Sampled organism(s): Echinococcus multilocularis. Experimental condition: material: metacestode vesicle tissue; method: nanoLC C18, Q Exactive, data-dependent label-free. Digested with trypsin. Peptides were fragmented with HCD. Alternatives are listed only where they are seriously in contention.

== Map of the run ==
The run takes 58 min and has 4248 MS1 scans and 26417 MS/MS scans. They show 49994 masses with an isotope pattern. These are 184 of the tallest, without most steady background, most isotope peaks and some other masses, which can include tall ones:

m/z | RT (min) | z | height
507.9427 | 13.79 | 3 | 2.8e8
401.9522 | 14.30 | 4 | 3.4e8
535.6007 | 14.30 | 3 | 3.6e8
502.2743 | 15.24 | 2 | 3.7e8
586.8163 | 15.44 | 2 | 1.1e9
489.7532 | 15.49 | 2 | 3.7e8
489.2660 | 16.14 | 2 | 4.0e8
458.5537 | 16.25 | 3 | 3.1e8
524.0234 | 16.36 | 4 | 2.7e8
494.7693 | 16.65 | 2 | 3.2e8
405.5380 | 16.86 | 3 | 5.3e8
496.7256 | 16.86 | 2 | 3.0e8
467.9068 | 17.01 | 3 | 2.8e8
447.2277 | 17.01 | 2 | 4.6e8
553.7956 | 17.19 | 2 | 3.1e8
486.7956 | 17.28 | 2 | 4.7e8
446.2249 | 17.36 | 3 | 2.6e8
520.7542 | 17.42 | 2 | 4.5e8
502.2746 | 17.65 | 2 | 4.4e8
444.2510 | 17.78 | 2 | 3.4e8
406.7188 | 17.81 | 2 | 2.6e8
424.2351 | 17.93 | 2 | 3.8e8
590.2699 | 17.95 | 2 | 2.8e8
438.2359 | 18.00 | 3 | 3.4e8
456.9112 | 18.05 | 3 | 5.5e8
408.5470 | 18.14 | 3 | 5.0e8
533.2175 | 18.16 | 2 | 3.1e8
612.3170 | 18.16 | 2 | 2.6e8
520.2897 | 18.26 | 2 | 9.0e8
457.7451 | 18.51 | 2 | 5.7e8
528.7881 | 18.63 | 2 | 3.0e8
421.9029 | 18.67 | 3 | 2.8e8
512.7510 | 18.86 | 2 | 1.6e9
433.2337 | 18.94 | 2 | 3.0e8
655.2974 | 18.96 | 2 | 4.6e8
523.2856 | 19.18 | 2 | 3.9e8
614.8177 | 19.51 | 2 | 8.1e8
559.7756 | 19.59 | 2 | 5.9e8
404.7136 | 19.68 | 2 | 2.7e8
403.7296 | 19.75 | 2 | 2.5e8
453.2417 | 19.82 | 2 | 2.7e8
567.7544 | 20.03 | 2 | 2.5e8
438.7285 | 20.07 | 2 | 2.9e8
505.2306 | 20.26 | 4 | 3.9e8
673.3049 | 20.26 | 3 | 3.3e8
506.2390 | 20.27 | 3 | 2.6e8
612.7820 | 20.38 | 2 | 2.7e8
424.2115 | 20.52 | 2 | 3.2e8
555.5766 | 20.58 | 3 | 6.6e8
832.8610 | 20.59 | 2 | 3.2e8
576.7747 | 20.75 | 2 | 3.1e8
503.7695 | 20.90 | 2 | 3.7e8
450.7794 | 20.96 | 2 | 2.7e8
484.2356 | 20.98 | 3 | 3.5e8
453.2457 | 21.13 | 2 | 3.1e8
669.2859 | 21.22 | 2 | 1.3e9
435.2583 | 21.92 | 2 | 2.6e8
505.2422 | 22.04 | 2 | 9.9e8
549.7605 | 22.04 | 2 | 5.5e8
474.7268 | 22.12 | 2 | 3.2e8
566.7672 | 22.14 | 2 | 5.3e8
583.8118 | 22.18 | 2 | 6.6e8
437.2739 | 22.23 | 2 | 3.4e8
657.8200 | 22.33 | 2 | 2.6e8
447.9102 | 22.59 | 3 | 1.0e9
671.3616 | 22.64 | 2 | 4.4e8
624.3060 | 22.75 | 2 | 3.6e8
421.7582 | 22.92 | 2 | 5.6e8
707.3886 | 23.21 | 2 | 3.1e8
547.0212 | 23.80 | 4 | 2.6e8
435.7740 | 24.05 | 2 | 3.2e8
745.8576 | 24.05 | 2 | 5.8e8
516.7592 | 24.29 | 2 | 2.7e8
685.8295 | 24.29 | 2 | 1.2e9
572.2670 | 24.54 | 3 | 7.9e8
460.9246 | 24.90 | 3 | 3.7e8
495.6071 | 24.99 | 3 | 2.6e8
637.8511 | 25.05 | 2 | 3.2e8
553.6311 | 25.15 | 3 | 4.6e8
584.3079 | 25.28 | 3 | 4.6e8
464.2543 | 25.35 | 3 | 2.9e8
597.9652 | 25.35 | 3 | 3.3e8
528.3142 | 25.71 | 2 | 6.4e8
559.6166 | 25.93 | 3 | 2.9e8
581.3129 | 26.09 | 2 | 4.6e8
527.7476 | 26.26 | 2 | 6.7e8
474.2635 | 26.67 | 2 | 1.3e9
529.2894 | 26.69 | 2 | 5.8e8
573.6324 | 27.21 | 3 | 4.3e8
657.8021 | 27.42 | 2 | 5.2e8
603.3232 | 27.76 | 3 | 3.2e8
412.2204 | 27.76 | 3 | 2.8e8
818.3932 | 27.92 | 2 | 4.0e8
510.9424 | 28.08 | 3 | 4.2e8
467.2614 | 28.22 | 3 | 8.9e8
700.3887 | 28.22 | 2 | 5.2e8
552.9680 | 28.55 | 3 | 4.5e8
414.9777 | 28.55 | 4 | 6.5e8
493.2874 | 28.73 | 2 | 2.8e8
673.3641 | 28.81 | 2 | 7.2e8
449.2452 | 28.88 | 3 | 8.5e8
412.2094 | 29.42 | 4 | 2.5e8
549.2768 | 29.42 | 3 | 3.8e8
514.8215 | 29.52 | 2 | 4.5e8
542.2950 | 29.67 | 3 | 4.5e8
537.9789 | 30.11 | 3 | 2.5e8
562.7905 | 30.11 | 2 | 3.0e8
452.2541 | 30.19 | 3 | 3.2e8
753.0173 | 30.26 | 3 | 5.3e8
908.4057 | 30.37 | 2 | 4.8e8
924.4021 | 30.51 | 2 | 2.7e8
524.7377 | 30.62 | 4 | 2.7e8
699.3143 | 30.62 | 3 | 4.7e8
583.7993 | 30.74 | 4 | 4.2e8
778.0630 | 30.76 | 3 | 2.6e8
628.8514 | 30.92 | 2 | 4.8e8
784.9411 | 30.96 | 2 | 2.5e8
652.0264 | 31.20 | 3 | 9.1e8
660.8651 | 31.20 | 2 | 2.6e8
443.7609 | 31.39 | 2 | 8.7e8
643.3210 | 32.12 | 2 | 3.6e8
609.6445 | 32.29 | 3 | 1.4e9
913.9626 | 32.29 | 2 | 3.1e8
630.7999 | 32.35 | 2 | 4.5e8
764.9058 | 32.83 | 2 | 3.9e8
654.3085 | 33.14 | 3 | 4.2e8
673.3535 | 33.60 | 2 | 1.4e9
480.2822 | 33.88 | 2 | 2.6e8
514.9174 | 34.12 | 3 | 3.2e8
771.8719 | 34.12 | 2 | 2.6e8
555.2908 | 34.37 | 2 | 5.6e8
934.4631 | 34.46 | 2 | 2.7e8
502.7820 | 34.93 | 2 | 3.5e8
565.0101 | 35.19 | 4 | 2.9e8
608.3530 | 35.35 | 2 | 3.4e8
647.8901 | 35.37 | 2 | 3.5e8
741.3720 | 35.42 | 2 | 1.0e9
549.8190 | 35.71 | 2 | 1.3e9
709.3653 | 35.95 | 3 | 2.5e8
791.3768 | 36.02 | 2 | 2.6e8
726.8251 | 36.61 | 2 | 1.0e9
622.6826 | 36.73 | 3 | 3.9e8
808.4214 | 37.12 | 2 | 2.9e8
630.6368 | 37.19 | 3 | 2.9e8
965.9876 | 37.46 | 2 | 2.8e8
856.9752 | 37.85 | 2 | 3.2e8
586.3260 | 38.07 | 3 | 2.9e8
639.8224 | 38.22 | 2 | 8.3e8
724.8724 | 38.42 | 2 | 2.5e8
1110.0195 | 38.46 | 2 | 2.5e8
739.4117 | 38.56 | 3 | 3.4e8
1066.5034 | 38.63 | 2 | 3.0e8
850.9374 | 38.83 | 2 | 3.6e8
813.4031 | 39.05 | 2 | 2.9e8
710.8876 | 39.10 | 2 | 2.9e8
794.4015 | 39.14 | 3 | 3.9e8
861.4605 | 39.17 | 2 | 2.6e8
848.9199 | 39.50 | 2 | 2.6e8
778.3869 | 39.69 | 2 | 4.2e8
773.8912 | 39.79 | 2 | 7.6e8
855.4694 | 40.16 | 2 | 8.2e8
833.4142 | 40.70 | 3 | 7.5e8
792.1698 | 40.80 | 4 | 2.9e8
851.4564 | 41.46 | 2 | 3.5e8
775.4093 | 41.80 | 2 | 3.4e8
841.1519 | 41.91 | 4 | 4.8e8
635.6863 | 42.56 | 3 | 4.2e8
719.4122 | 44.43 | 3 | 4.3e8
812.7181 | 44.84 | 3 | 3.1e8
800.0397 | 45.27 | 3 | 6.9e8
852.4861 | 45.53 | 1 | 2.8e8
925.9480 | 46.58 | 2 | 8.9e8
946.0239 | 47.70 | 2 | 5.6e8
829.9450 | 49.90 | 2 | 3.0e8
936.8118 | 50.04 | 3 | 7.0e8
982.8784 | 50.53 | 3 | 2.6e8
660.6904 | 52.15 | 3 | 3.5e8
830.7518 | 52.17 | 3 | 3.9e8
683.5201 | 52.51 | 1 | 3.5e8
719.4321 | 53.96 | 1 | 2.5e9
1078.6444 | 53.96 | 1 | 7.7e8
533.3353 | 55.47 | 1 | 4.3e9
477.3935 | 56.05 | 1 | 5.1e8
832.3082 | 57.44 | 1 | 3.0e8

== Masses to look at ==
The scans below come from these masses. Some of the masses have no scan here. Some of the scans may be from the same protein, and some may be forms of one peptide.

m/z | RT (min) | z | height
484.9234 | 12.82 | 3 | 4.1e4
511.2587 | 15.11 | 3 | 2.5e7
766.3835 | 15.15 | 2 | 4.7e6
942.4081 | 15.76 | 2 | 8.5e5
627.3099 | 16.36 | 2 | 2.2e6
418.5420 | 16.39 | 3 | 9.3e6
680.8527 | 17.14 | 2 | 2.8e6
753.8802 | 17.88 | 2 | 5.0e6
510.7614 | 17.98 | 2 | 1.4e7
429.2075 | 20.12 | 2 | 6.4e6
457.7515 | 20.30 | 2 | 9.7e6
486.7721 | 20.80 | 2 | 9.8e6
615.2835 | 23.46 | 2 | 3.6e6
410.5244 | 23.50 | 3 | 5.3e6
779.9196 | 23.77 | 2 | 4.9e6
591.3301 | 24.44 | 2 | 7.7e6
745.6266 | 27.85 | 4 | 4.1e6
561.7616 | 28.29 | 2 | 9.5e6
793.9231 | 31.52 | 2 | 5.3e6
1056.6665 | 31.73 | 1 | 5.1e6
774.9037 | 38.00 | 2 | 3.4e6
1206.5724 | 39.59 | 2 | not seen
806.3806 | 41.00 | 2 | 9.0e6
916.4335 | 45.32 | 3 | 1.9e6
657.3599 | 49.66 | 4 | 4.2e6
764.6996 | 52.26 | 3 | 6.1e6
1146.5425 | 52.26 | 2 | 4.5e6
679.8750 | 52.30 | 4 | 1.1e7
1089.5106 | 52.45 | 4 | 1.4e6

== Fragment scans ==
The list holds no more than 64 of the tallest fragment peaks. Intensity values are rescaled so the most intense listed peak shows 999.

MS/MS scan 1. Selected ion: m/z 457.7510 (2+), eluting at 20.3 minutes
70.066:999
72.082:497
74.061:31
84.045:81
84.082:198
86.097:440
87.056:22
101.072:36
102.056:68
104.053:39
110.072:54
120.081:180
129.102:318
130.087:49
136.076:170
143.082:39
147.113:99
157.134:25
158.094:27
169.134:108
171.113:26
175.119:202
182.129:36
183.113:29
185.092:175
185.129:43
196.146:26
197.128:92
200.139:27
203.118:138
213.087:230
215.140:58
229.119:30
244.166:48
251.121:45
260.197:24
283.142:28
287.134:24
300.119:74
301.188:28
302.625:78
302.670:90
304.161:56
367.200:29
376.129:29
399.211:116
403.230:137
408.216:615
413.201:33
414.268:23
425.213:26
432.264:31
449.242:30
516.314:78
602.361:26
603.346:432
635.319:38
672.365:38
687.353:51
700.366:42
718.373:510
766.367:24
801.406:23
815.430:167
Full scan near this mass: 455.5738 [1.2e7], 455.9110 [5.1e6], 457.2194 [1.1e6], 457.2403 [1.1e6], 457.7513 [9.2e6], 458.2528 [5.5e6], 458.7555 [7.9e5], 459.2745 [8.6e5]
Explained peaks:
70.066  immonium P
408.216  y7++
718.373  y6
72.082  immonium V
86.097  immonium L/I
603.346  y5
213.087  int PD
175.119  y1
185.092  int PD-CO
815.430  y7
403.230  y3
399.211  y7-H2O++
169.134  a2
197.128  b2
84.045  immonium E-H2O
516.314  y4
300.119  int PDS
102.056  immonium E
304.161  y2
700.366  y6-H2O
413.201  int PDSL
229.119  int VE
158.094  y1-NH3
287.134  y2-NH3
Shortlist:
1. VPDSLVER (confidence 0.99)
From: Dystrophins A:C:F:G:H (EmuJ_000067800, A0A087VXD5)

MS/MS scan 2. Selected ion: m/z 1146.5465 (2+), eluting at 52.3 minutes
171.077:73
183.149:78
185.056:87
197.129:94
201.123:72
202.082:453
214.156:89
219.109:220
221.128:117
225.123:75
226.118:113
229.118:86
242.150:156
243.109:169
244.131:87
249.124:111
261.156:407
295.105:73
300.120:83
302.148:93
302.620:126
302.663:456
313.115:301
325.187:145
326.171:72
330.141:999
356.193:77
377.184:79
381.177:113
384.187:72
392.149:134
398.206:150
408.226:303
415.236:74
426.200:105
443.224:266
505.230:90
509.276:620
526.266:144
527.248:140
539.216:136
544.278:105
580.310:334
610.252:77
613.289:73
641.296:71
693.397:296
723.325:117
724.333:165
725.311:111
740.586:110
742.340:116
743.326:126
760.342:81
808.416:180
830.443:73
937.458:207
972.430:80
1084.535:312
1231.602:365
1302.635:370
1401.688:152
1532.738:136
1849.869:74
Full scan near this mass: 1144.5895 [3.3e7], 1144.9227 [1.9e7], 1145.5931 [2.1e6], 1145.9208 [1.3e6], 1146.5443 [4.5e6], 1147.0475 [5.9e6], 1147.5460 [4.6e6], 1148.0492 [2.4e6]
Explained peaks:
330.141  b3
509.276  y4
202.082  b2
261.156  y2
1302.635  y11
1231.602  y10
580.310  y5
1084.535  y9
408.226  y3
313.115  b3-NH3
693.397  y6
443.224  b4
937.458  y8
808.416  y7
243.109  int NQ
242.150  int QL
1401.688  y12
526.266  b5-H2O
527.248  b5-NH3
539.216  int FFED
1532.738  y13
743.326  b7-NH3
221.128  int TF-CO
742.340  b7-H2O
249.124  int TF
544.278  b5
426.200  b4-NH3
302.148  a3
505.230  int FEDL
214.156  int QL-CO
244.131  y2-NH3
185.056  b2-NH3
229.118  int DL
760.342  b7
972.430  b9-H2O
356.193  int NQL
1849.869  y16
613.289  b6-H2O
201.123  int DL-CO
Shortlist:
1. SNQLTSEMVAFFEDLATFNK (confidence 0.99)
From: Dystrophins A:C:F:G:H (EmuJ_000067800, A0A087VXD5)

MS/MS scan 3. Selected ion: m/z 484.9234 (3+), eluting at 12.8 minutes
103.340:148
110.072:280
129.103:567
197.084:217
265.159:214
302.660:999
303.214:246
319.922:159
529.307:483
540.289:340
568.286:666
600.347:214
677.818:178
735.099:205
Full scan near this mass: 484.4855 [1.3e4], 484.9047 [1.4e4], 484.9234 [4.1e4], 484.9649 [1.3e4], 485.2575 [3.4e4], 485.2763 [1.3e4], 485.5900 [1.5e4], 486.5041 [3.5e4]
Explained peaks:
568.286  b6
529.307  y4
540.289  a6
303.214  y2
265.159  y4++
600.347  y5
Shortlist:
1. RPADGAPSTAPEKR (confidence 0.90)
From: Dystrophins A:C:F:G:H (EmuJ_000067800, A0A087VXD5)

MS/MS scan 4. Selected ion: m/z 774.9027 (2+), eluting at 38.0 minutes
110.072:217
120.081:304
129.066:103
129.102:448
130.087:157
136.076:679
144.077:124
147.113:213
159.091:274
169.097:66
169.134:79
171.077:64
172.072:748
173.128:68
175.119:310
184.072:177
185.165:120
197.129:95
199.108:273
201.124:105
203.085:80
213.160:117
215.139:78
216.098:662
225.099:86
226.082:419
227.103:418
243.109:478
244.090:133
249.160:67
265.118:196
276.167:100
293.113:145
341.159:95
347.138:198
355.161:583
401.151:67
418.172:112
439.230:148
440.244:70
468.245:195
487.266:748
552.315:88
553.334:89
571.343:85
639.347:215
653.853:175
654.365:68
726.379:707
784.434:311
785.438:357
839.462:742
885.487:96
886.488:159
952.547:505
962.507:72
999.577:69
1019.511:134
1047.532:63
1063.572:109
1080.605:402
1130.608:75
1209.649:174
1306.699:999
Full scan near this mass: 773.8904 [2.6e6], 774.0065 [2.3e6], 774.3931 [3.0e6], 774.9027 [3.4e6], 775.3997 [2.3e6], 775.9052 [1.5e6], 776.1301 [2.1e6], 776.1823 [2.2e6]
Explained peaks:
1306.699  y11
172.072  b2
839.462  y7
726.379  y6
136.076  immonium Y
355.161  int PEQ
952.547  y8
243.109  b3
226.082  b3-NH3
227.103  int PE
1080.605  y9
175.119  y1
199.108  int PE-CO
639.347  y5
265.118  int YT
468.245  int PEQL
653.853  y11++
1209.649  y10
439.230  y3
144.077  a2
1063.572  y9-NH3
201.124  int LS
129.066  int GA
276.167  y2
552.315  y4
225.099  b3-H2O
173.128  int LS-CO
169.097  int AP
Shortlist:
1. NGAPEQLLSSLYTR (confidence 0.99)
From: Dystrophins A:C:F:G:H (EmuJ_000067800, A0A087VXD5)

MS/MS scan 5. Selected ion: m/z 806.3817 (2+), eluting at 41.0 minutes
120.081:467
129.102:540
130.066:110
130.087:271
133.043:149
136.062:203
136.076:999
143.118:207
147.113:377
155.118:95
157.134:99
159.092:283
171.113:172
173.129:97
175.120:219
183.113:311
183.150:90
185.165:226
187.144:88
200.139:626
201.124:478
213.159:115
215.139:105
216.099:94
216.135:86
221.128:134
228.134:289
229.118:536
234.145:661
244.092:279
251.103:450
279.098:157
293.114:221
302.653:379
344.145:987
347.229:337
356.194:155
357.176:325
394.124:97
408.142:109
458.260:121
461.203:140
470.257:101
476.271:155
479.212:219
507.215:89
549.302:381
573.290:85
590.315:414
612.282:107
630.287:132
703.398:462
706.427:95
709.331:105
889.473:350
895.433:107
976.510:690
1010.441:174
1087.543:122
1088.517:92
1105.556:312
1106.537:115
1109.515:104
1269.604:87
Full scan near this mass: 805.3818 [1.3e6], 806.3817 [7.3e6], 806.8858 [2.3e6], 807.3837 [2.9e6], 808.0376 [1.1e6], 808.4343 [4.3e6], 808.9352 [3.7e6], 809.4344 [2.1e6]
Explained peaks:
136.076  immonium Y
344.145  b3
976.510  y8
234.145  y2
129.102  y1-H2O
229.118  b2
201.124  a2
703.398  y6
251.103  int DY-CO
590.315  y5
147.113  y1
889.473  y7
347.229  y3
357.176  int LNE
1105.556  y9
159.092  immonium W
244.092  int NE
130.087  y1-NH3
293.114  int YE
279.098  int DY
476.271  y4
1087.543  y9-H2O
458.260  y4-H2O
408.142  int DYE
470.257  int LNEI
394.124  int DDY
216.099  int NE-CO
1088.517  y9-NH3
216.135  y2-H2O
573.290  y5-NH3
Shortlist:
1. LDDYESWLNEISK (confidence 0.99)
From: Dystrophins A:C:F:G:H (EmuJ_000067800, A0A087VXD5)
Likely interfering peptide: NIQFVDWC[Carbamidomethyl]PTGFK, 2+, precursor 806.38. Ions: b2 228.134, b3 356.194, y5 549.302, y6 709.331, y8 1010.441, y9 1109.515

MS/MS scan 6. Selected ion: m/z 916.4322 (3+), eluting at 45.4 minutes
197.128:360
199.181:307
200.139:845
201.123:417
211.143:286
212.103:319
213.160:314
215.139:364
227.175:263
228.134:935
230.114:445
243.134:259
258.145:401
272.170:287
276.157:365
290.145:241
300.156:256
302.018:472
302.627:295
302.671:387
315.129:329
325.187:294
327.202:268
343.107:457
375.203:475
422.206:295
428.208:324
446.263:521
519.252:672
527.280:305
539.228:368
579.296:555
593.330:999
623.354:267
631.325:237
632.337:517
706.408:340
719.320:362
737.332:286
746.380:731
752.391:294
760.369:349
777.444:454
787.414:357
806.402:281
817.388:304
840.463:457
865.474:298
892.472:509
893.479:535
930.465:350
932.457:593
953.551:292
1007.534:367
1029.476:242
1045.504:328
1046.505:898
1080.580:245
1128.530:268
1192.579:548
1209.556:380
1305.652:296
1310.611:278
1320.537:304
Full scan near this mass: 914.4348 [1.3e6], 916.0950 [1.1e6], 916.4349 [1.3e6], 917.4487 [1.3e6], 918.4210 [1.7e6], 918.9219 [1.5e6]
Explained peaks:
1046.505  y8
746.380  y6
519.252  y4
932.457  y7
632.337  y5
343.107  b3-NH3
1209.556  y9
719.320  b6-H2O
737.332  b6
1310.611  y10
1128.530  y18-H2O++
1029.476  y8-NH3
290.145  y2
Shortlist:
1. QAC[Carbamidomethyl]LTYITQLEDTYNWNLTQDR with an M+1 precursor (confidence 0.90)
From: Dystrophins A:C:F:G:H (EmuJ_000067800, A0A087VXD5)

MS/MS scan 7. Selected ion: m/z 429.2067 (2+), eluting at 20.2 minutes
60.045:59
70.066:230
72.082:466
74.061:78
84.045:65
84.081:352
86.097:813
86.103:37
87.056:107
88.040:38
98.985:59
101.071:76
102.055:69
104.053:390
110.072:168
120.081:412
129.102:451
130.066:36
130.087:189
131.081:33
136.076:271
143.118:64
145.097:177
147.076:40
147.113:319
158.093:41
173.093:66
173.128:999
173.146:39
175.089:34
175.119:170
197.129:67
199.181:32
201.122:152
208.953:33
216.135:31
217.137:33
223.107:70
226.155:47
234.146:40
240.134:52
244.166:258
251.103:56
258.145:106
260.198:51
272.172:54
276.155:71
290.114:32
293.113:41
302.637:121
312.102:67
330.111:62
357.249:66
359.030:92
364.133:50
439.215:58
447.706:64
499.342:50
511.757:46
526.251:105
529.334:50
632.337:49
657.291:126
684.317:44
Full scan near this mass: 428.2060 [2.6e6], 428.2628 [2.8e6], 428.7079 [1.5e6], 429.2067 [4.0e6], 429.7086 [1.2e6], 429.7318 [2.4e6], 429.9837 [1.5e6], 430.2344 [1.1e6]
Explained peaks:
173.128  a2
86.097  immonium L/I
129.102  y1-H2O
104.053  immonium M
84.081  immonium K-NH3
147.113  y1
136.076  immonium Y
130.087  y1-NH3
201.122  b2
657.291  y5
258.145  y2-H2O
526.251  y4
276.155  y2
223.107  int SY-CO
102.055  immonium E
84.045  immonium E-H2O
60.045  a1
439.215  y3
251.103  int SY
293.113  int YE
Shortlist:
1. SLMSYEK (confidence 0.99)
From: Dystrophins A:C:F:G:H (EmuJ_000067800, A0A087VXD5)

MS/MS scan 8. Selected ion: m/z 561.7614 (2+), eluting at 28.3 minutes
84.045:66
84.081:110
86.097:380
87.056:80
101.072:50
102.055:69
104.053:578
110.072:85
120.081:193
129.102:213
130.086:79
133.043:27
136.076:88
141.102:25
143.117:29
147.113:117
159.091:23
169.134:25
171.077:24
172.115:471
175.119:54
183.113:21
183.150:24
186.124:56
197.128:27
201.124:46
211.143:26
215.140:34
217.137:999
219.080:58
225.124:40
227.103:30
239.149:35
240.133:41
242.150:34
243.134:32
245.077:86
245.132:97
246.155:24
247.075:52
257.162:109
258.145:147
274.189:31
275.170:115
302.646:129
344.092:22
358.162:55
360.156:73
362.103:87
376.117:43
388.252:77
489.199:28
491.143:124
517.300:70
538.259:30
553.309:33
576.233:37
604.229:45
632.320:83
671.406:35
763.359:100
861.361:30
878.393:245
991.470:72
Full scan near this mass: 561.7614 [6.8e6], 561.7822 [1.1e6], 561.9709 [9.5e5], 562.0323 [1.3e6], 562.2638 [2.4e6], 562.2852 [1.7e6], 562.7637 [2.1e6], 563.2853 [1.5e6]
Explained peaks:
217.137  a2
104.053  immonium M
86.097  immonium L/I
878.393  y7
129.102  y1-H2O
258.145  y2-NH3
491.143  int DMDE
147.113  y1
275.170  y2
84.081  immonium K-NH3
257.162  y2-H2O
763.359  y6
245.132  b2
245.077  int DE
632.320  y5
130.086  y1-NH3
388.252  y3
360.156  b3
991.470  y8
517.300  y4
102.055  immonium E
84.045  immonium E-H2O
219.080  int DM-CO
358.162  int DEL
247.075  int DM
101.072  immonium Q
376.117  int MDE
225.124  int EL-H2O
215.140  int EL-CO
242.150  int LQ
243.134  int EL
861.361  y7-NH3
489.199  int MDEL
Shortlist:
1. MLDMDELQK (confidence 0.99)
From: Dystrophins A:C:F:G:H (EmuJ_000067800, A0A087VXD5)

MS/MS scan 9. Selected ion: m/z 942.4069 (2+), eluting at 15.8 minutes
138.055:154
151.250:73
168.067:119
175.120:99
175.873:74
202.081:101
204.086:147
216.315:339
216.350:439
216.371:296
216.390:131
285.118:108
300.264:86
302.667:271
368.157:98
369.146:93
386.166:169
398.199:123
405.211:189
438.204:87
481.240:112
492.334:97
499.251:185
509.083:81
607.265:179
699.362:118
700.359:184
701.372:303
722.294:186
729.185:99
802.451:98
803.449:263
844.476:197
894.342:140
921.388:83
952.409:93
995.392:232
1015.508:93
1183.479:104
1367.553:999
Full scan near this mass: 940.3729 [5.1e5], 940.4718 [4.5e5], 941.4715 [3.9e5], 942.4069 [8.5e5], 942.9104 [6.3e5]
Explained peaks:
1367.553  y13
995.392  y9
405.211  y3
722.294  y6
499.251  b5-H2O
607.265  y5
894.342  y8
398.199  b4-H2O
1183.479  y11
175.120  y1
Shortlist:
1. ISNTTPSSTTGDDSDTER (confidence 0.90)
From: Dystrophins A:C:F:G:H (EmuJ_000067800, A0A087VXD5)

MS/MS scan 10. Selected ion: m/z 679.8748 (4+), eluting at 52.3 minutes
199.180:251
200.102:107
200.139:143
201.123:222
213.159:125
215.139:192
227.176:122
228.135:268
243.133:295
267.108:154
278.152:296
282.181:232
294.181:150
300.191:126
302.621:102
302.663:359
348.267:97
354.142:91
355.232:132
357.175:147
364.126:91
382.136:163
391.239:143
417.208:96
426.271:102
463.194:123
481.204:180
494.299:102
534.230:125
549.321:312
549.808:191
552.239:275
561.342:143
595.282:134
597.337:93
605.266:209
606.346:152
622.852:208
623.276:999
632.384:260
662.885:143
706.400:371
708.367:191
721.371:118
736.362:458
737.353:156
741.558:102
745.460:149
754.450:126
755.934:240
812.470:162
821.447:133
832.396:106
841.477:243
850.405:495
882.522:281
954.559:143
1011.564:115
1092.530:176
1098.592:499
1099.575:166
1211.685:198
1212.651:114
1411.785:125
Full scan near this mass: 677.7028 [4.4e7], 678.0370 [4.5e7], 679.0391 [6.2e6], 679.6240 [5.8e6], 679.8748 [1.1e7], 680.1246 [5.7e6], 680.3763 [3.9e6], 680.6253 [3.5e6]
Explained peaks:
623.276  b6
1098.592  y10
850.405  b8
736.362  b7
706.400  y13++
278.152  y2
243.133  int LE
882.522  y8
552.239  b5
228.135  int IN
632.384  y6
199.180  int LI-CO
755.934  y14++
282.181  int IVS-H2O
201.123  int SL
605.266  b6-H2O
1211.685  y11
215.139  int LE-CO
708.367  a7
549.808  y10++
481.204  b4
1092.530  b10
382.136  b3
812.470  y15++
267.108  b2
606.346  y11++
745.460  y7
357.175  int NLE
200.139  int IN-CO
662.885  y12++
561.342  y5
391.239  y3
595.282  a6
355.232  int VAAI
300.191  int IVS
213.159  int IV
534.230  b5-H2O
1411.785  y13
463.194  b4-H2O
227.176  int LI
1011.564  y9
832.396  b8-H2O
597.337  y11-H2O++
354.142  a3
364.126  b3-H2O
Shortlist:
1. EHDVAAINLEIVSLISEHIAGLIMK with an M+1 precursor (confidence 0.99)
From: Dystrophins A:C:F:G:H (EmuJ_000067800, A0A087VXD5)

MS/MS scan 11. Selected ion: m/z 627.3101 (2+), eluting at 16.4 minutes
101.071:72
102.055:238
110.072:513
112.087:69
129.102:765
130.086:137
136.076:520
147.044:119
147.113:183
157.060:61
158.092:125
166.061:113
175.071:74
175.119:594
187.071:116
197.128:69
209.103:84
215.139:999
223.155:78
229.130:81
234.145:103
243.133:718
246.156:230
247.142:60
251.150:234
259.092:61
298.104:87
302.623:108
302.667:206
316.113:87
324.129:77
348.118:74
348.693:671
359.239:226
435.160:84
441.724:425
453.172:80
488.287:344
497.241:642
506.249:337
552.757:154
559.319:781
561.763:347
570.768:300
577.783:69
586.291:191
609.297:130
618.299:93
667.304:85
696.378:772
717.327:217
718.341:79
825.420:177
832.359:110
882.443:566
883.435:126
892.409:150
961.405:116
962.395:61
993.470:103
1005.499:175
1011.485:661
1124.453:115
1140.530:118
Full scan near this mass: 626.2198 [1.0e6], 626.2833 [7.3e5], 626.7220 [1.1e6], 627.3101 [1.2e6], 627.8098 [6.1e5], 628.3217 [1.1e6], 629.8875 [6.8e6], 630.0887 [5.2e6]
Explained peaks:
215.139  a2
559.319  y5
696.378  y6
243.133  b2
348.693  y6++
1011.485  y9
497.241  y9-H2O++
175.119  y1
882.443  y8
110.072  immonium H
441.724  y8++
561.763  y10-H2O++
488.287  y4
506.249  y9++
570.768  y10++
102.055  immonium E
246.156  y2
359.239  y3
825.420  y7
158.092  y1-NH3
1140.530  y10
187.071  int EG
993.470  y9-H2O
618.299  precursor-H2O++
298.104  int EEG-H2O
316.113  int EEG
209.103  int HA
229.130  y2-NH3
453.172  int EGEH
324.129  int GEH
112.087  immonium R-NH3
259.092  int EE
Shortlist:
1. LEEGEHAEIAR (confidence 0.99)
From: Dystrophins A:C:F:G:H (EmuJ_000067800, A0A087VXD5)

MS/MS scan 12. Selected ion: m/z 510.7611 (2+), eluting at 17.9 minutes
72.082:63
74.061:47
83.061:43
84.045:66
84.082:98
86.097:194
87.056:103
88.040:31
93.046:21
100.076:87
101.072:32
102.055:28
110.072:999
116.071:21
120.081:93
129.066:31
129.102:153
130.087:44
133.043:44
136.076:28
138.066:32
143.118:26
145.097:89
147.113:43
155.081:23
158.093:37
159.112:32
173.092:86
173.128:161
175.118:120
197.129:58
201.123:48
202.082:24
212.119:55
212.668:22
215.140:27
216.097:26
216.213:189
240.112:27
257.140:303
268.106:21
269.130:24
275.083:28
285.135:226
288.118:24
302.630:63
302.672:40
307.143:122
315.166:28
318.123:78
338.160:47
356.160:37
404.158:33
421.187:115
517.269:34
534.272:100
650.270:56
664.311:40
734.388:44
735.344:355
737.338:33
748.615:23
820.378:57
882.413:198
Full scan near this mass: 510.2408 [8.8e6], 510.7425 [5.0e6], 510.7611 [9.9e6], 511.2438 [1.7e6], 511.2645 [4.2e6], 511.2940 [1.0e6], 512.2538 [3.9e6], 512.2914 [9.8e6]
Explained peaks:
86.097  immonium L/I
129.102  y1-H2O
307.143  y2
421.187  y3
87.056  immonium N
534.272  y4
84.082  immonium K-NH3
145.097  a2
173.092  b2
74.061  immonium T
133.043  immonium C(cam)
130.087  y1-NH3
734.388  y6
147.113  y1
356.160  b4-H2O
404.158  y3-NH3
155.081  b2-H2O
Shortlist:
1. ATNSLINC[Carbamidomethyl]K (confidence 0.99)
From: Dystrophins A:C:F:G:H (EmuJ_000067800, A0A087VXD5)

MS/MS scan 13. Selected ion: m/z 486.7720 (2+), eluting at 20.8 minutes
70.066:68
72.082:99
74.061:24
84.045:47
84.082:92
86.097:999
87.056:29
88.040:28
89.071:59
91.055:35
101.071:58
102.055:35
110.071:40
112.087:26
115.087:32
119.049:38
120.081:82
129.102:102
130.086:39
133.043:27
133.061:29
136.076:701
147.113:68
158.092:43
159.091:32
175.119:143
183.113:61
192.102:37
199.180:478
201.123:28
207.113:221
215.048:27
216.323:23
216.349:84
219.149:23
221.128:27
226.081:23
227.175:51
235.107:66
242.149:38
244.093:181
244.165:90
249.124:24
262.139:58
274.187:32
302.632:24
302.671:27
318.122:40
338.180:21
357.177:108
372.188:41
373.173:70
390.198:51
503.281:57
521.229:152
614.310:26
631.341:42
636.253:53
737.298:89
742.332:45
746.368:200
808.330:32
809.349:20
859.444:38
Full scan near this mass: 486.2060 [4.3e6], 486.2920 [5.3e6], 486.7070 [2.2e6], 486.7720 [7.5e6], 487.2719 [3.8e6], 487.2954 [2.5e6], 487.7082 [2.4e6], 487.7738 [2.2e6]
Explained peaks:
86.097  immonium L/I
199.180  a2
746.368  y6
357.177  int IDQ
129.102  y1-H2O
84.082  immonium K-NH3
373.173  y3-NH3
147.113  y1
101.071  immonium Q
262.139  y2
503.281  y4
227.175  b2
390.198  y3
84.045  immonium Q-NH3
631.341  y5
372.188  y3-H2O
130.086  y1-NH3
859.444  y7
88.040  immonium D
614.310  y5-NH3
Shortlist:
1. LIDQLQDK (confidence 0.99)
From: Dystrophins A:C:F:G:H (EmuJ_000067800, A0A087VXD5)

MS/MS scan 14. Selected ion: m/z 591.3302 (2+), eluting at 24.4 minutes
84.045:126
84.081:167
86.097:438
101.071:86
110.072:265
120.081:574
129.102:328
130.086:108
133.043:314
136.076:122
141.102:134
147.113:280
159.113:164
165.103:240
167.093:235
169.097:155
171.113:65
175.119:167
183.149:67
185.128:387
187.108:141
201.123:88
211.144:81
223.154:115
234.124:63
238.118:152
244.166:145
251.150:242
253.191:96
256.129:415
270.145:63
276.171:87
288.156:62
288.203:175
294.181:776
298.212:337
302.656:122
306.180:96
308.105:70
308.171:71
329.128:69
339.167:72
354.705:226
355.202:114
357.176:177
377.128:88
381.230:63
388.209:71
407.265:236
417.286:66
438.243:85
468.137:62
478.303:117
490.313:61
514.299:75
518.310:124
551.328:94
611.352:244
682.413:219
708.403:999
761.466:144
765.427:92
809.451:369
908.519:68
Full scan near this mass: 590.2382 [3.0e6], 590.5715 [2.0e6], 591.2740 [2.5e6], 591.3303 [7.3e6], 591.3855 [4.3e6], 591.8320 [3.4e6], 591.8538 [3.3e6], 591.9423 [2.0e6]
Explained peaks:
708.403  y6
86.097  immonium L/I
256.129  b3-H2O
809.451  y7
611.352  y5
354.705  y6++
288.203  y2
175.119  y1
159.113  a2
169.097  b2-H2O
187.108  b2
84.045  immonium E-H2O
355.202  b4-H2O
306.180  y5++
514.299  y4
908.519  y8
270.145  int SVT-H2O
288.156  int SVT
Shortlist:
1. VSSVTPPPELR (confidence 0.99)
From: Dystrophins A:C:F:G:H (EmuJ_000067800, A0A087VXD5)

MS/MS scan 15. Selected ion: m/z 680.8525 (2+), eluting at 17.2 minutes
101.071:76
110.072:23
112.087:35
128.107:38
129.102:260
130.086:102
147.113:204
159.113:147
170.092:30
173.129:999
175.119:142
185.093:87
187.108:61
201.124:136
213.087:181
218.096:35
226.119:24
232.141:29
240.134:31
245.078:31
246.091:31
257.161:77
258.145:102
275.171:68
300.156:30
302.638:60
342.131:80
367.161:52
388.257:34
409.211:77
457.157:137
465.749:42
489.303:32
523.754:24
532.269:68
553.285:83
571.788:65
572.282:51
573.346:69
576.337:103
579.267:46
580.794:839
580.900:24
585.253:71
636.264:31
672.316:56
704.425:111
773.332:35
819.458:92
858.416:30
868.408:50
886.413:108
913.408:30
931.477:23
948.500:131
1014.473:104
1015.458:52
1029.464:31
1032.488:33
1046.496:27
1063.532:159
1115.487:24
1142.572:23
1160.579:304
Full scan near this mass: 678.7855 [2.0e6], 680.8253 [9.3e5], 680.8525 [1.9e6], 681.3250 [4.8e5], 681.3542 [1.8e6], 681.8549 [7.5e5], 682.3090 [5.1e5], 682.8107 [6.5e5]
Explained peaks:
173.129  a2
580.794  y10++
1160.579  y10
129.102  y1-H2O
147.113  y1
213.087  int PD
1063.532  y9
457.157  int PDED
201.124  b2
948.500  y8
704.425  y6
576.337  y5
258.145  y2-NH3
130.086  y1-NH3
819.458  y7
185.093  int PD-CO
342.131  int PDE
257.161  y2-H2O
101.071  immonium Q
585.253  int PDEDK
532.269  y9++
275.171  y2
571.788  y10-H2O++
572.282  y10-NH3++
465.749  y8-H2O++
388.257  y3
489.303  y4
245.078  int DE
1046.496  y9-NH3
523.754  y9-NH3++
931.477  y8-NH3
1142.572  y10-H2O
Shortlist:
1. SIPDEDKSTLQK (confidence 0.99)
From: Dystrophins A:C:F:G:H (EmuJ_000067800, A0A087VXD5)

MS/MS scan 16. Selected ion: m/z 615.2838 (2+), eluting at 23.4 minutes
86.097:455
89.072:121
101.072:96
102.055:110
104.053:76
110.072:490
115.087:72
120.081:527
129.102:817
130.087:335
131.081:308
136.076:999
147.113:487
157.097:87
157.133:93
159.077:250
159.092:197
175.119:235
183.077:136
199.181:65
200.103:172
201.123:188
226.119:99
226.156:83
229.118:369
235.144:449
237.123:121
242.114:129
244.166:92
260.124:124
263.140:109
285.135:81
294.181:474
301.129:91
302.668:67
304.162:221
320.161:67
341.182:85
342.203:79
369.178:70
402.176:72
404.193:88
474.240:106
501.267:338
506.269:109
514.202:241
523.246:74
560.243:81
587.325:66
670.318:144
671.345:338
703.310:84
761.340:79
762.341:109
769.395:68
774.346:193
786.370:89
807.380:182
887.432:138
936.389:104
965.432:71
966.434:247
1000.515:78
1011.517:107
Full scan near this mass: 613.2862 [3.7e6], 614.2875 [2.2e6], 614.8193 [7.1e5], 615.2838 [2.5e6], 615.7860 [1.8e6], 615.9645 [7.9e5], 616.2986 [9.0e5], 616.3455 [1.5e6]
Explained peaks:
136.076  immonium Y
129.102  y1-H2O
120.081  immonium F
110.072  immonium H
147.113  y1
294.181  y2
130.087  y1-NH3
131.081  a2
159.077  b2
514.202  int HFND
807.380  y6
670.318  y5
242.114  b3-H2O
260.124  b3
936.389  b8
404.193  y6++
560.243  b5
523.246  y4
402.176  b7-H2O++
Shortlist:
1. SATYHFNDFK (confidence 0.99)
From: Dystrophins A:C:F:G:H (EmuJ_000067800, A0A087VXD5)

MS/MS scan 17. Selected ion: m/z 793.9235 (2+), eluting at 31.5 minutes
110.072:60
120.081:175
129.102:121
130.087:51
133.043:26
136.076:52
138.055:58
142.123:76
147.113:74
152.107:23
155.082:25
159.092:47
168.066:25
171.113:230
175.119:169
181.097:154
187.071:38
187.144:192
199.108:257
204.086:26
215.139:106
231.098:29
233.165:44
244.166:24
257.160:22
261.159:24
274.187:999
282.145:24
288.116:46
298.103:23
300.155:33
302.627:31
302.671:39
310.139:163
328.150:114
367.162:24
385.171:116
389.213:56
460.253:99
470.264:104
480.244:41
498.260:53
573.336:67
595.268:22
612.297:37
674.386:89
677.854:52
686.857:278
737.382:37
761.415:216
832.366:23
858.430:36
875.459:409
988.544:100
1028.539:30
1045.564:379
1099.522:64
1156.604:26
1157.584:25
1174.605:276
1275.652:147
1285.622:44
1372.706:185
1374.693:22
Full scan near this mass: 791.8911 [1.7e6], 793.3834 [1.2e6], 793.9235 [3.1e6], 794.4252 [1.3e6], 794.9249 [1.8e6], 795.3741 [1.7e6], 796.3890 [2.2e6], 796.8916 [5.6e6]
Explained peaks:
274.187  y2
875.459  y8
1045.564  y10
686.857  y13++
1174.605  y11
199.108  int TP
171.113  int GL
761.415  y7
187.144  a2
1372.706  y13
175.119  y1
310.139  int PTE-H2O
181.097  int TP-H2O
1275.652  y12
385.171  int PTEG
328.150  int PTE
215.139  b2
988.544  y9
460.253  y4
674.386  y6
573.336  y5
389.213  y3
498.260  int PTEGL
677.854  y13-H2O++
288.116  int TEG
187.071  int EG
737.382  y14++
612.297  int PTEGLN
858.430  y8-NH3
300.155  int TPT
1028.539  y10-NH3
231.098  int TE
1156.604  y11-H2O
1157.584  y11-NH3
282.145  int TPT-H2O
257.160  y2-NH3
Shortlist:
1. ITPTEGLNSTIADVR (confidence 0.99)
From: Dystrophins A:C:F:G:H (EmuJ_000067800, A0A087VXD5)

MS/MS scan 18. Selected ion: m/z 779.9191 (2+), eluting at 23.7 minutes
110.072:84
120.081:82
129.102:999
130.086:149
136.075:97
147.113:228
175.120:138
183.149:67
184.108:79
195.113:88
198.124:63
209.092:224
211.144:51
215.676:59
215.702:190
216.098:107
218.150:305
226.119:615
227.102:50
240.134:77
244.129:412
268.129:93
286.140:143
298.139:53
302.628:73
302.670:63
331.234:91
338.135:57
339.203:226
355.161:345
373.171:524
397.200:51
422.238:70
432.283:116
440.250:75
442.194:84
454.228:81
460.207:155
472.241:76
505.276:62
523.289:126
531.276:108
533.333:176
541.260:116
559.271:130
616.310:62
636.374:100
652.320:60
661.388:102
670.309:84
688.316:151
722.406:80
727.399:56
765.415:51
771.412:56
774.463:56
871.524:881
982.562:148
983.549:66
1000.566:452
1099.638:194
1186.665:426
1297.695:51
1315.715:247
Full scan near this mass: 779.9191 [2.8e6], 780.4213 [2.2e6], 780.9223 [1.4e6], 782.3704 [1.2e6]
Explained peaks:
129.102  y1-H2O
871.524  y8
226.119  b2-H2O
373.171  b3
1000.566  y9
1186.665  y11
244.129  b2
355.161  b3-H2O
218.150  y2
1315.715  y12
147.113  y1
339.203  int PLQ
1099.638  y10
533.333  y5
460.207  b4
688.316  b6
130.086  y1-NH3
982.562  y9-H2O
559.271  b5
541.260  b5-H2O
432.283  y4
531.276  a5
661.388  y6
331.234  y3
442.194  b4-H2O
670.309  b6-H2O
722.406  y13++
440.250  int PLQT
183.149  int PL-CO
983.549  y9-NH3
771.412  precursor-NH3++
1297.695  y12-H2O
211.144  int PL
227.102  b2-NH3
Shortlist:
1. DKESVEPLQTTIAK (confidence 0.99)
From: Dystrophins A:C:F:G:H (EmuJ_000067800, A0A087VXD5)

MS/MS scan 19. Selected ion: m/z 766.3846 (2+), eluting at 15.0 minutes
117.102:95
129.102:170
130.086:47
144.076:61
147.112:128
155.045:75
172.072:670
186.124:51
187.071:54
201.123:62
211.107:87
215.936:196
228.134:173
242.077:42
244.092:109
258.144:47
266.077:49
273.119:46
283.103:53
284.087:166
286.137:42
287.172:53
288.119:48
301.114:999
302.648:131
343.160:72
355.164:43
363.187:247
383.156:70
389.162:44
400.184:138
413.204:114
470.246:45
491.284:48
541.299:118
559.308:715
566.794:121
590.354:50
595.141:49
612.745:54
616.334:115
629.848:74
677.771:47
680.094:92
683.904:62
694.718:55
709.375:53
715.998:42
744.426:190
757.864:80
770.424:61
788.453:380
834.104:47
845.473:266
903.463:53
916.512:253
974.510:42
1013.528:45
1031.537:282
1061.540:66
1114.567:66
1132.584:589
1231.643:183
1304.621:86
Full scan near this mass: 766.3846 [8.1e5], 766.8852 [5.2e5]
Explained peaks:
301.114  b3
559.308  y5
172.072  b2
1132.584  y11
1031.537  y10
845.473  y8
916.512  y9
363.187  y3
744.426  y7
1231.643  y12
129.102  y1-H2O
284.087  b3-NH3
400.184  b4
147.112  y1
566.794  y11++
541.299  y5-H2O
616.334  y12++
413.204  int PVSE
757.864  precursor-NH3++
155.045  b2-NH3
383.156  b4-NH3
1114.567  y11-H2O
201.123  int VT
144.076  a2
187.071  int GE
287.172  int TGK
283.103  b3-H2O
186.124  int GK
288.119  int TDA
130.086  y1-NH3
258.144  y2-H2O
273.119  a3
1013.528  y10-H2O
Shortlist:
1. NGEVTDATGKPVSEK (confidence 0.99)
From: Dystrophins A:C:F:G:H (EmuJ_000067800, A0A087VXD5)

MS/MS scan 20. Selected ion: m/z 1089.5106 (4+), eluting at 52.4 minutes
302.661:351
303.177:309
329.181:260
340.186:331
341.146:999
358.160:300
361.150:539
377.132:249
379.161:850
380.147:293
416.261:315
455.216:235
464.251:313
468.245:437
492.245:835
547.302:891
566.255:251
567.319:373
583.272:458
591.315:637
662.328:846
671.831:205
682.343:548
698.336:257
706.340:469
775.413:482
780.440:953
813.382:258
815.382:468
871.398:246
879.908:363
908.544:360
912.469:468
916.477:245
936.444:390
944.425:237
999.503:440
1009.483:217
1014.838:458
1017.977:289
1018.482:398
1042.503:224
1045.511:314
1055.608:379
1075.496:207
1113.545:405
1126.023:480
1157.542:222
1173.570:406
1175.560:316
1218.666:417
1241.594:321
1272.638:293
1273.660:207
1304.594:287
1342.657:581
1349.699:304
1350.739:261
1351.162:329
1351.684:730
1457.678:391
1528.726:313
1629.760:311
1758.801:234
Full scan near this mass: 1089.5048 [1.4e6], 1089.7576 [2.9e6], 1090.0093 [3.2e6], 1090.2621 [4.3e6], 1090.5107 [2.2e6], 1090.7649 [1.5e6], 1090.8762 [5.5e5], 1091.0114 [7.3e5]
Explained peaks:
547.302  y4
379.161  b3
662.328  y5
492.245  b4
591.315  b5
1342.657  y11
361.150  b3-H2O
775.413  y6
1126.023  y19++
706.340  b6
815.382  y14++
912.469  y7
999.503  y8
468.245  int PLEQ
1173.570  b10
1113.545  y9
1018.482  y17++ isotope
1457.678  y12
936.444  y16++
879.908  y15++
340.186  int PLE
1241.594  y10
1175.560  y20++
416.261  y3
1045.511  b9
464.251  a4
1528.726  y13
1629.760  y14
303.177  y2
358.160  int VEE
380.147  int TDY
1272.638  b11
1017.977  y17++
1304.594  y22++
329.181  int SQI
377.132  int MMN
871.398  y15-NH3++
916.477  b8
455.216  int DPLE
1758.801  y15
1075.496  y18++
671.831  y11++
Shortlist:
1. YSQIVDPLEQVMMNVEEVTDYLETADTQNSHIDMLQR (confidence 0.99)
From: Dystrophins A:C:F:G:H (EmuJ_000067800, A0A087VXD5)

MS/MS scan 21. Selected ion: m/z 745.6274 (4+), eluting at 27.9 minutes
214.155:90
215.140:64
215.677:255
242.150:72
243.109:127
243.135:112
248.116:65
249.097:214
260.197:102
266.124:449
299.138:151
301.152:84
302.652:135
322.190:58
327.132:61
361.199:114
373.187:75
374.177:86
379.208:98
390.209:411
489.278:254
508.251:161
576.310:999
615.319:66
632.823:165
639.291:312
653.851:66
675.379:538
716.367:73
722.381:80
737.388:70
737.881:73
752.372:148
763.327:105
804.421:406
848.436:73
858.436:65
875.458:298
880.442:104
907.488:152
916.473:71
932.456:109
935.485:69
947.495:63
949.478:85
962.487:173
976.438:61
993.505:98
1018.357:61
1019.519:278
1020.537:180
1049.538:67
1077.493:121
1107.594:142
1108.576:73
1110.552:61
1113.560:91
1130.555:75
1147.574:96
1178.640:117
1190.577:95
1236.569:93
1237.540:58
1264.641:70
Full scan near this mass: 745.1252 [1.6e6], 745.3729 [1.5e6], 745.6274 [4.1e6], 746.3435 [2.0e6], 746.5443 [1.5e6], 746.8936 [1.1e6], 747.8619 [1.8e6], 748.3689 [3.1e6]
Explained peaks:
576.310  y6
675.379  y7
266.124  b2
390.209  y4
804.421  y8
639.291  b5
875.458  y9
1019.519  y11
489.278  y5
249.097  b2-NH3
962.487  y10
632.823  b10++
508.251  b4
752.372  b6
361.199  b3-H2O
243.135  int IE
880.442  b7
993.505  b8
379.208  b3
1147.574  y12
1113.560  y21++
214.155  int QI-CO
374.177  int IEM
1130.555  y12-NH3
373.187  y4-NH3
242.150  int QI
1264.641  b10
935.485  y18++
1049.538  y20++
248.116  b2-H2O
858.436  b14++
215.140  int IE-CO
947.495  y26+++
Shortlist:
1. HQIEMLQLDRPPKEDQGSAEVSVGSAR with an M+2 precursor (confidence 0.99)
From: Dystrophins A:C:F:G:H (EmuJ_000067800, A0A087VXD5)

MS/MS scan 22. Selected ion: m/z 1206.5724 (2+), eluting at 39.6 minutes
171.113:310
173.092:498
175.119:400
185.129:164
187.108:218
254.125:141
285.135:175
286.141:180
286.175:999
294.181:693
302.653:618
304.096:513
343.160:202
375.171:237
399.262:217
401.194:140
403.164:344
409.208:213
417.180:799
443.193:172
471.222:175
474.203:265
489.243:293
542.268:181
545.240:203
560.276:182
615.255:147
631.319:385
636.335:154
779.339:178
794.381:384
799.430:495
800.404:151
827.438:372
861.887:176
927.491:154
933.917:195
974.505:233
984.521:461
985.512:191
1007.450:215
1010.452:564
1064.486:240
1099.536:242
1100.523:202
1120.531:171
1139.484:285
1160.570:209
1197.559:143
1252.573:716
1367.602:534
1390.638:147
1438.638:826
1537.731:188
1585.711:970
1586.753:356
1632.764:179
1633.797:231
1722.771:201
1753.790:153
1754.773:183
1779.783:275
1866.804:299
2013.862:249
Explained peaks:
286.175  b3
1585.711  y14
1438.638  y13
1252.573  y11
1010.452  y9
1367.602  y12
173.092  b2
175.119  y1
631.319  y6
794.381  y7
827.438  b8
1866.804  y17
489.243  y4
1139.484  y10
1779.783  y16
2013.862  y18
974.505  b9
399.262  b4
1007.450  y18++
1160.570  b11
1722.771  y15
933.917  y17++
560.276  y5
542.268  y5-H2O
861.887  y15++
285.135  int HF
471.222  y4-H2O
1120.531  y20++
185.129  int AL
1197.559  precursor-H2O++
Shortlist:
1. TALLFSGHFADLESEYAAGQER (confidence 0.99)
From: Dystrophins A:C:F:G:H (EmuJ_000067800, A0A087VXD5)
Likely interfering peptide: IGMDVAASEFYQDGKYNLDFK, 2+, precursor 1206.07. Ions: b2 171.113, y2 294.181, y3 409.208, b4 417.180, y5 636.335, y7 927.491, y9 1099.536, y12 1537.731

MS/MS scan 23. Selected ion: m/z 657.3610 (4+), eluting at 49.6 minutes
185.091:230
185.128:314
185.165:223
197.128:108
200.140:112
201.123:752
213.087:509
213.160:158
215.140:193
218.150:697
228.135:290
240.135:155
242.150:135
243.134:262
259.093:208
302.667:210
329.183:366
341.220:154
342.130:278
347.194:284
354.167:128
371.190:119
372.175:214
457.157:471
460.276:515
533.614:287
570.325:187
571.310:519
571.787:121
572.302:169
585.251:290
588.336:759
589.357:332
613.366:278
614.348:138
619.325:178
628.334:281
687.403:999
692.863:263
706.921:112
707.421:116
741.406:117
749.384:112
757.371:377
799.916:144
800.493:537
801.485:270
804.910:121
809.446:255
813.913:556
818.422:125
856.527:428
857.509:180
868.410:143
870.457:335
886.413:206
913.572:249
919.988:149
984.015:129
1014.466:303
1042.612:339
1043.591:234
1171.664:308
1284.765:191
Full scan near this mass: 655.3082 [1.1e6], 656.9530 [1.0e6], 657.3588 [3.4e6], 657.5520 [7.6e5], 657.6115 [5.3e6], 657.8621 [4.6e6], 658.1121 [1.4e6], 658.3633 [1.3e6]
Explained peaks:
687.403  y6
588.336  y5
201.123  b2
218.150  y2
800.493  y7
571.310  y5-NH3
460.276  y4
457.157  int PDED
329.183  y3-H2O
1042.612  y9
1171.664  y10
585.251  int PDEDK
347.194  y3
342.130  int PDE
809.446  y21+++
913.572  y8
372.175  int LEE
570.325  y5-H2O
341.220  int LVQ
354.167  int LEE-H2O
371.190  int QIE
707.421  y12++ isotope
706.921  y12++
200.140  y2-H2O
Shortlist:
1. SIPDEDKSTLQKLEELLVQIEAK (confidence 0.99)
From: Dystrophins A:C:F:G:H (EmuJ_000067800, A0A087VXD5)

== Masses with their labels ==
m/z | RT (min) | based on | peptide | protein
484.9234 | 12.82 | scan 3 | RPADGAPSTAPEKR | Dystrophins A:C:F:G:H (A0A087VXD5)
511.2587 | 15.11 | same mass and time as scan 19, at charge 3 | NGEVTDATGKPVSEK | Dystrophins A:C:F:G:H (A0A087VXD5)
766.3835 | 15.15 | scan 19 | NGEVTDATGKPVSEK | Dystrophins A:C:F:G:H (A0A087VXD5)
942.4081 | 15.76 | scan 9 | ISNTTPSSTTGDDSDTER | Dystrophins A:C:F:G:H (A0A087VXD5)
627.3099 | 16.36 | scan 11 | LEEGEHAEIAR | Dystrophins A:C:F:G:H (A0A087VXD5)
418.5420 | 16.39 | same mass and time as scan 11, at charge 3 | LEEGEHAEIAR | Dystrophins A:C:F:G:H (A0A087VXD5)
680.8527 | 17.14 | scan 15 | SIPDEDKSTLQK | Dystrophins A:C:F:G:H (A0A087VXD5)
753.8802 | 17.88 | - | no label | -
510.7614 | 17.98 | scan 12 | ATNSLINC[Carbamidomethyl]K | Dystrophins A:C:F:G:H (A0A087VXD5)
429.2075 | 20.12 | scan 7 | SLMSYEK | Dystrophins A:C:F:G:H (A0A087VXD5)
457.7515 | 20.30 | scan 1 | VPDSLVER | Dystrophins A:C:F:G:H (A0A087VXD5)
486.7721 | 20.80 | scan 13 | LIDQLQDK | Dystrophins A:C:F:G:H (A0A087VXD5)
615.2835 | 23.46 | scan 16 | SATYHFNDFK | Dystrophins A:C:F:G:H (A0A087VXD5)
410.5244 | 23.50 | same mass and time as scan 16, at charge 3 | SATYHFNDFK | Dystrophins A:C:F:G:H (A0A087VXD5)
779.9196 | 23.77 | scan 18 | DKESVEPLQTTIAK | Dystrophins A:C:F:G:H (A0A087VXD5)
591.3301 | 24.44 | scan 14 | VSSVTPPPELR | Dystrophins A:C:F:G:H (A0A087VXD5)
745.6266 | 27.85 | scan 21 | HQIEMLQLDRPPKEDQGSAEVSVGSAR with an M+2 precursor | Dystrophins A:C:F:G:H (A0A087VXD5)
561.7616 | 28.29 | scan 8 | MLDMDELQK | Dystrophins A:C:F:G:H (A0A087VXD5)
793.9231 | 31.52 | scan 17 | ITPTEGLNSTIADVR | Dystrophins A:C:F:G:H (A0A087VXD5)
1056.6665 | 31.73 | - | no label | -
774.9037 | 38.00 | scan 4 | NGAPEQLLSSLYTR | Dystrophins A:C:F:G:H (A0A087VXD5)
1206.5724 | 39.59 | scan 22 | TALLFSGHFADLESEYAAGQER | Dystrophins A:C:F:G:H (A0A087VXD5)
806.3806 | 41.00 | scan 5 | LDDYESWLNEISK | Dystrophins A:C:F:G:H (A0A087VXD5)
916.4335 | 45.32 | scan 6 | QAC[Carbamidomethyl]LTYITQLEDTYNWNLTQDR with an M+1 precursor | Dystrophins A:C:F:G:H (A0A087VXD5)
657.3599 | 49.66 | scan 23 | SIPDEDKSTLQKLEELLVQIEAK | Dystrophins A:C:F:G:H (A0A087VXD5)
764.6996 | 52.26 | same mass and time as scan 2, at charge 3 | SNQLTSEMVAFFEDLATFNK | Dystrophins A:C:F:G:H (A0A087VXD5)
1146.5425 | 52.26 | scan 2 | SNQLTSEMVAFFEDLATFNK | Dystrophins A:C:F:G:H (A0A087VXD5)
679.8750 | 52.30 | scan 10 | EHDVAAINLEIVSLISEHIAGLIMK with an M+1 precursor | Dystrophins A:C:F:G:H (A0A087VXD5)
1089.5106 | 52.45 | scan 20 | YSQIVDPLEQVMMNVEEVTDYLETADTQNSHIDMLQR | Dystrophins A:C:F:G:H (A0A087VXD5)

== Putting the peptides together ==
- Scans 1, 2, 3, 4, 5, 6, 7, 8, 9, 10, 11, 12, 13, 14, 15, 16, 17, 18, 19, 20, 21, 22 and 23: 23 peptides of Dystrophins A:C:F:G:H (EmuJ_000067800, A0A087VXD5). These scans cover residues 504-521, 841-854, 1274-1282, 1329-1365, 1368-1384, 1486-1498, 1551-1558, 1595-1619, 1633-1651, 1692-1728, 1750-1787, 1850-1883, 1897-1910, 2003-2024, 2027-2037, 2105-2113 and 2180-2206 of its 4300 residues.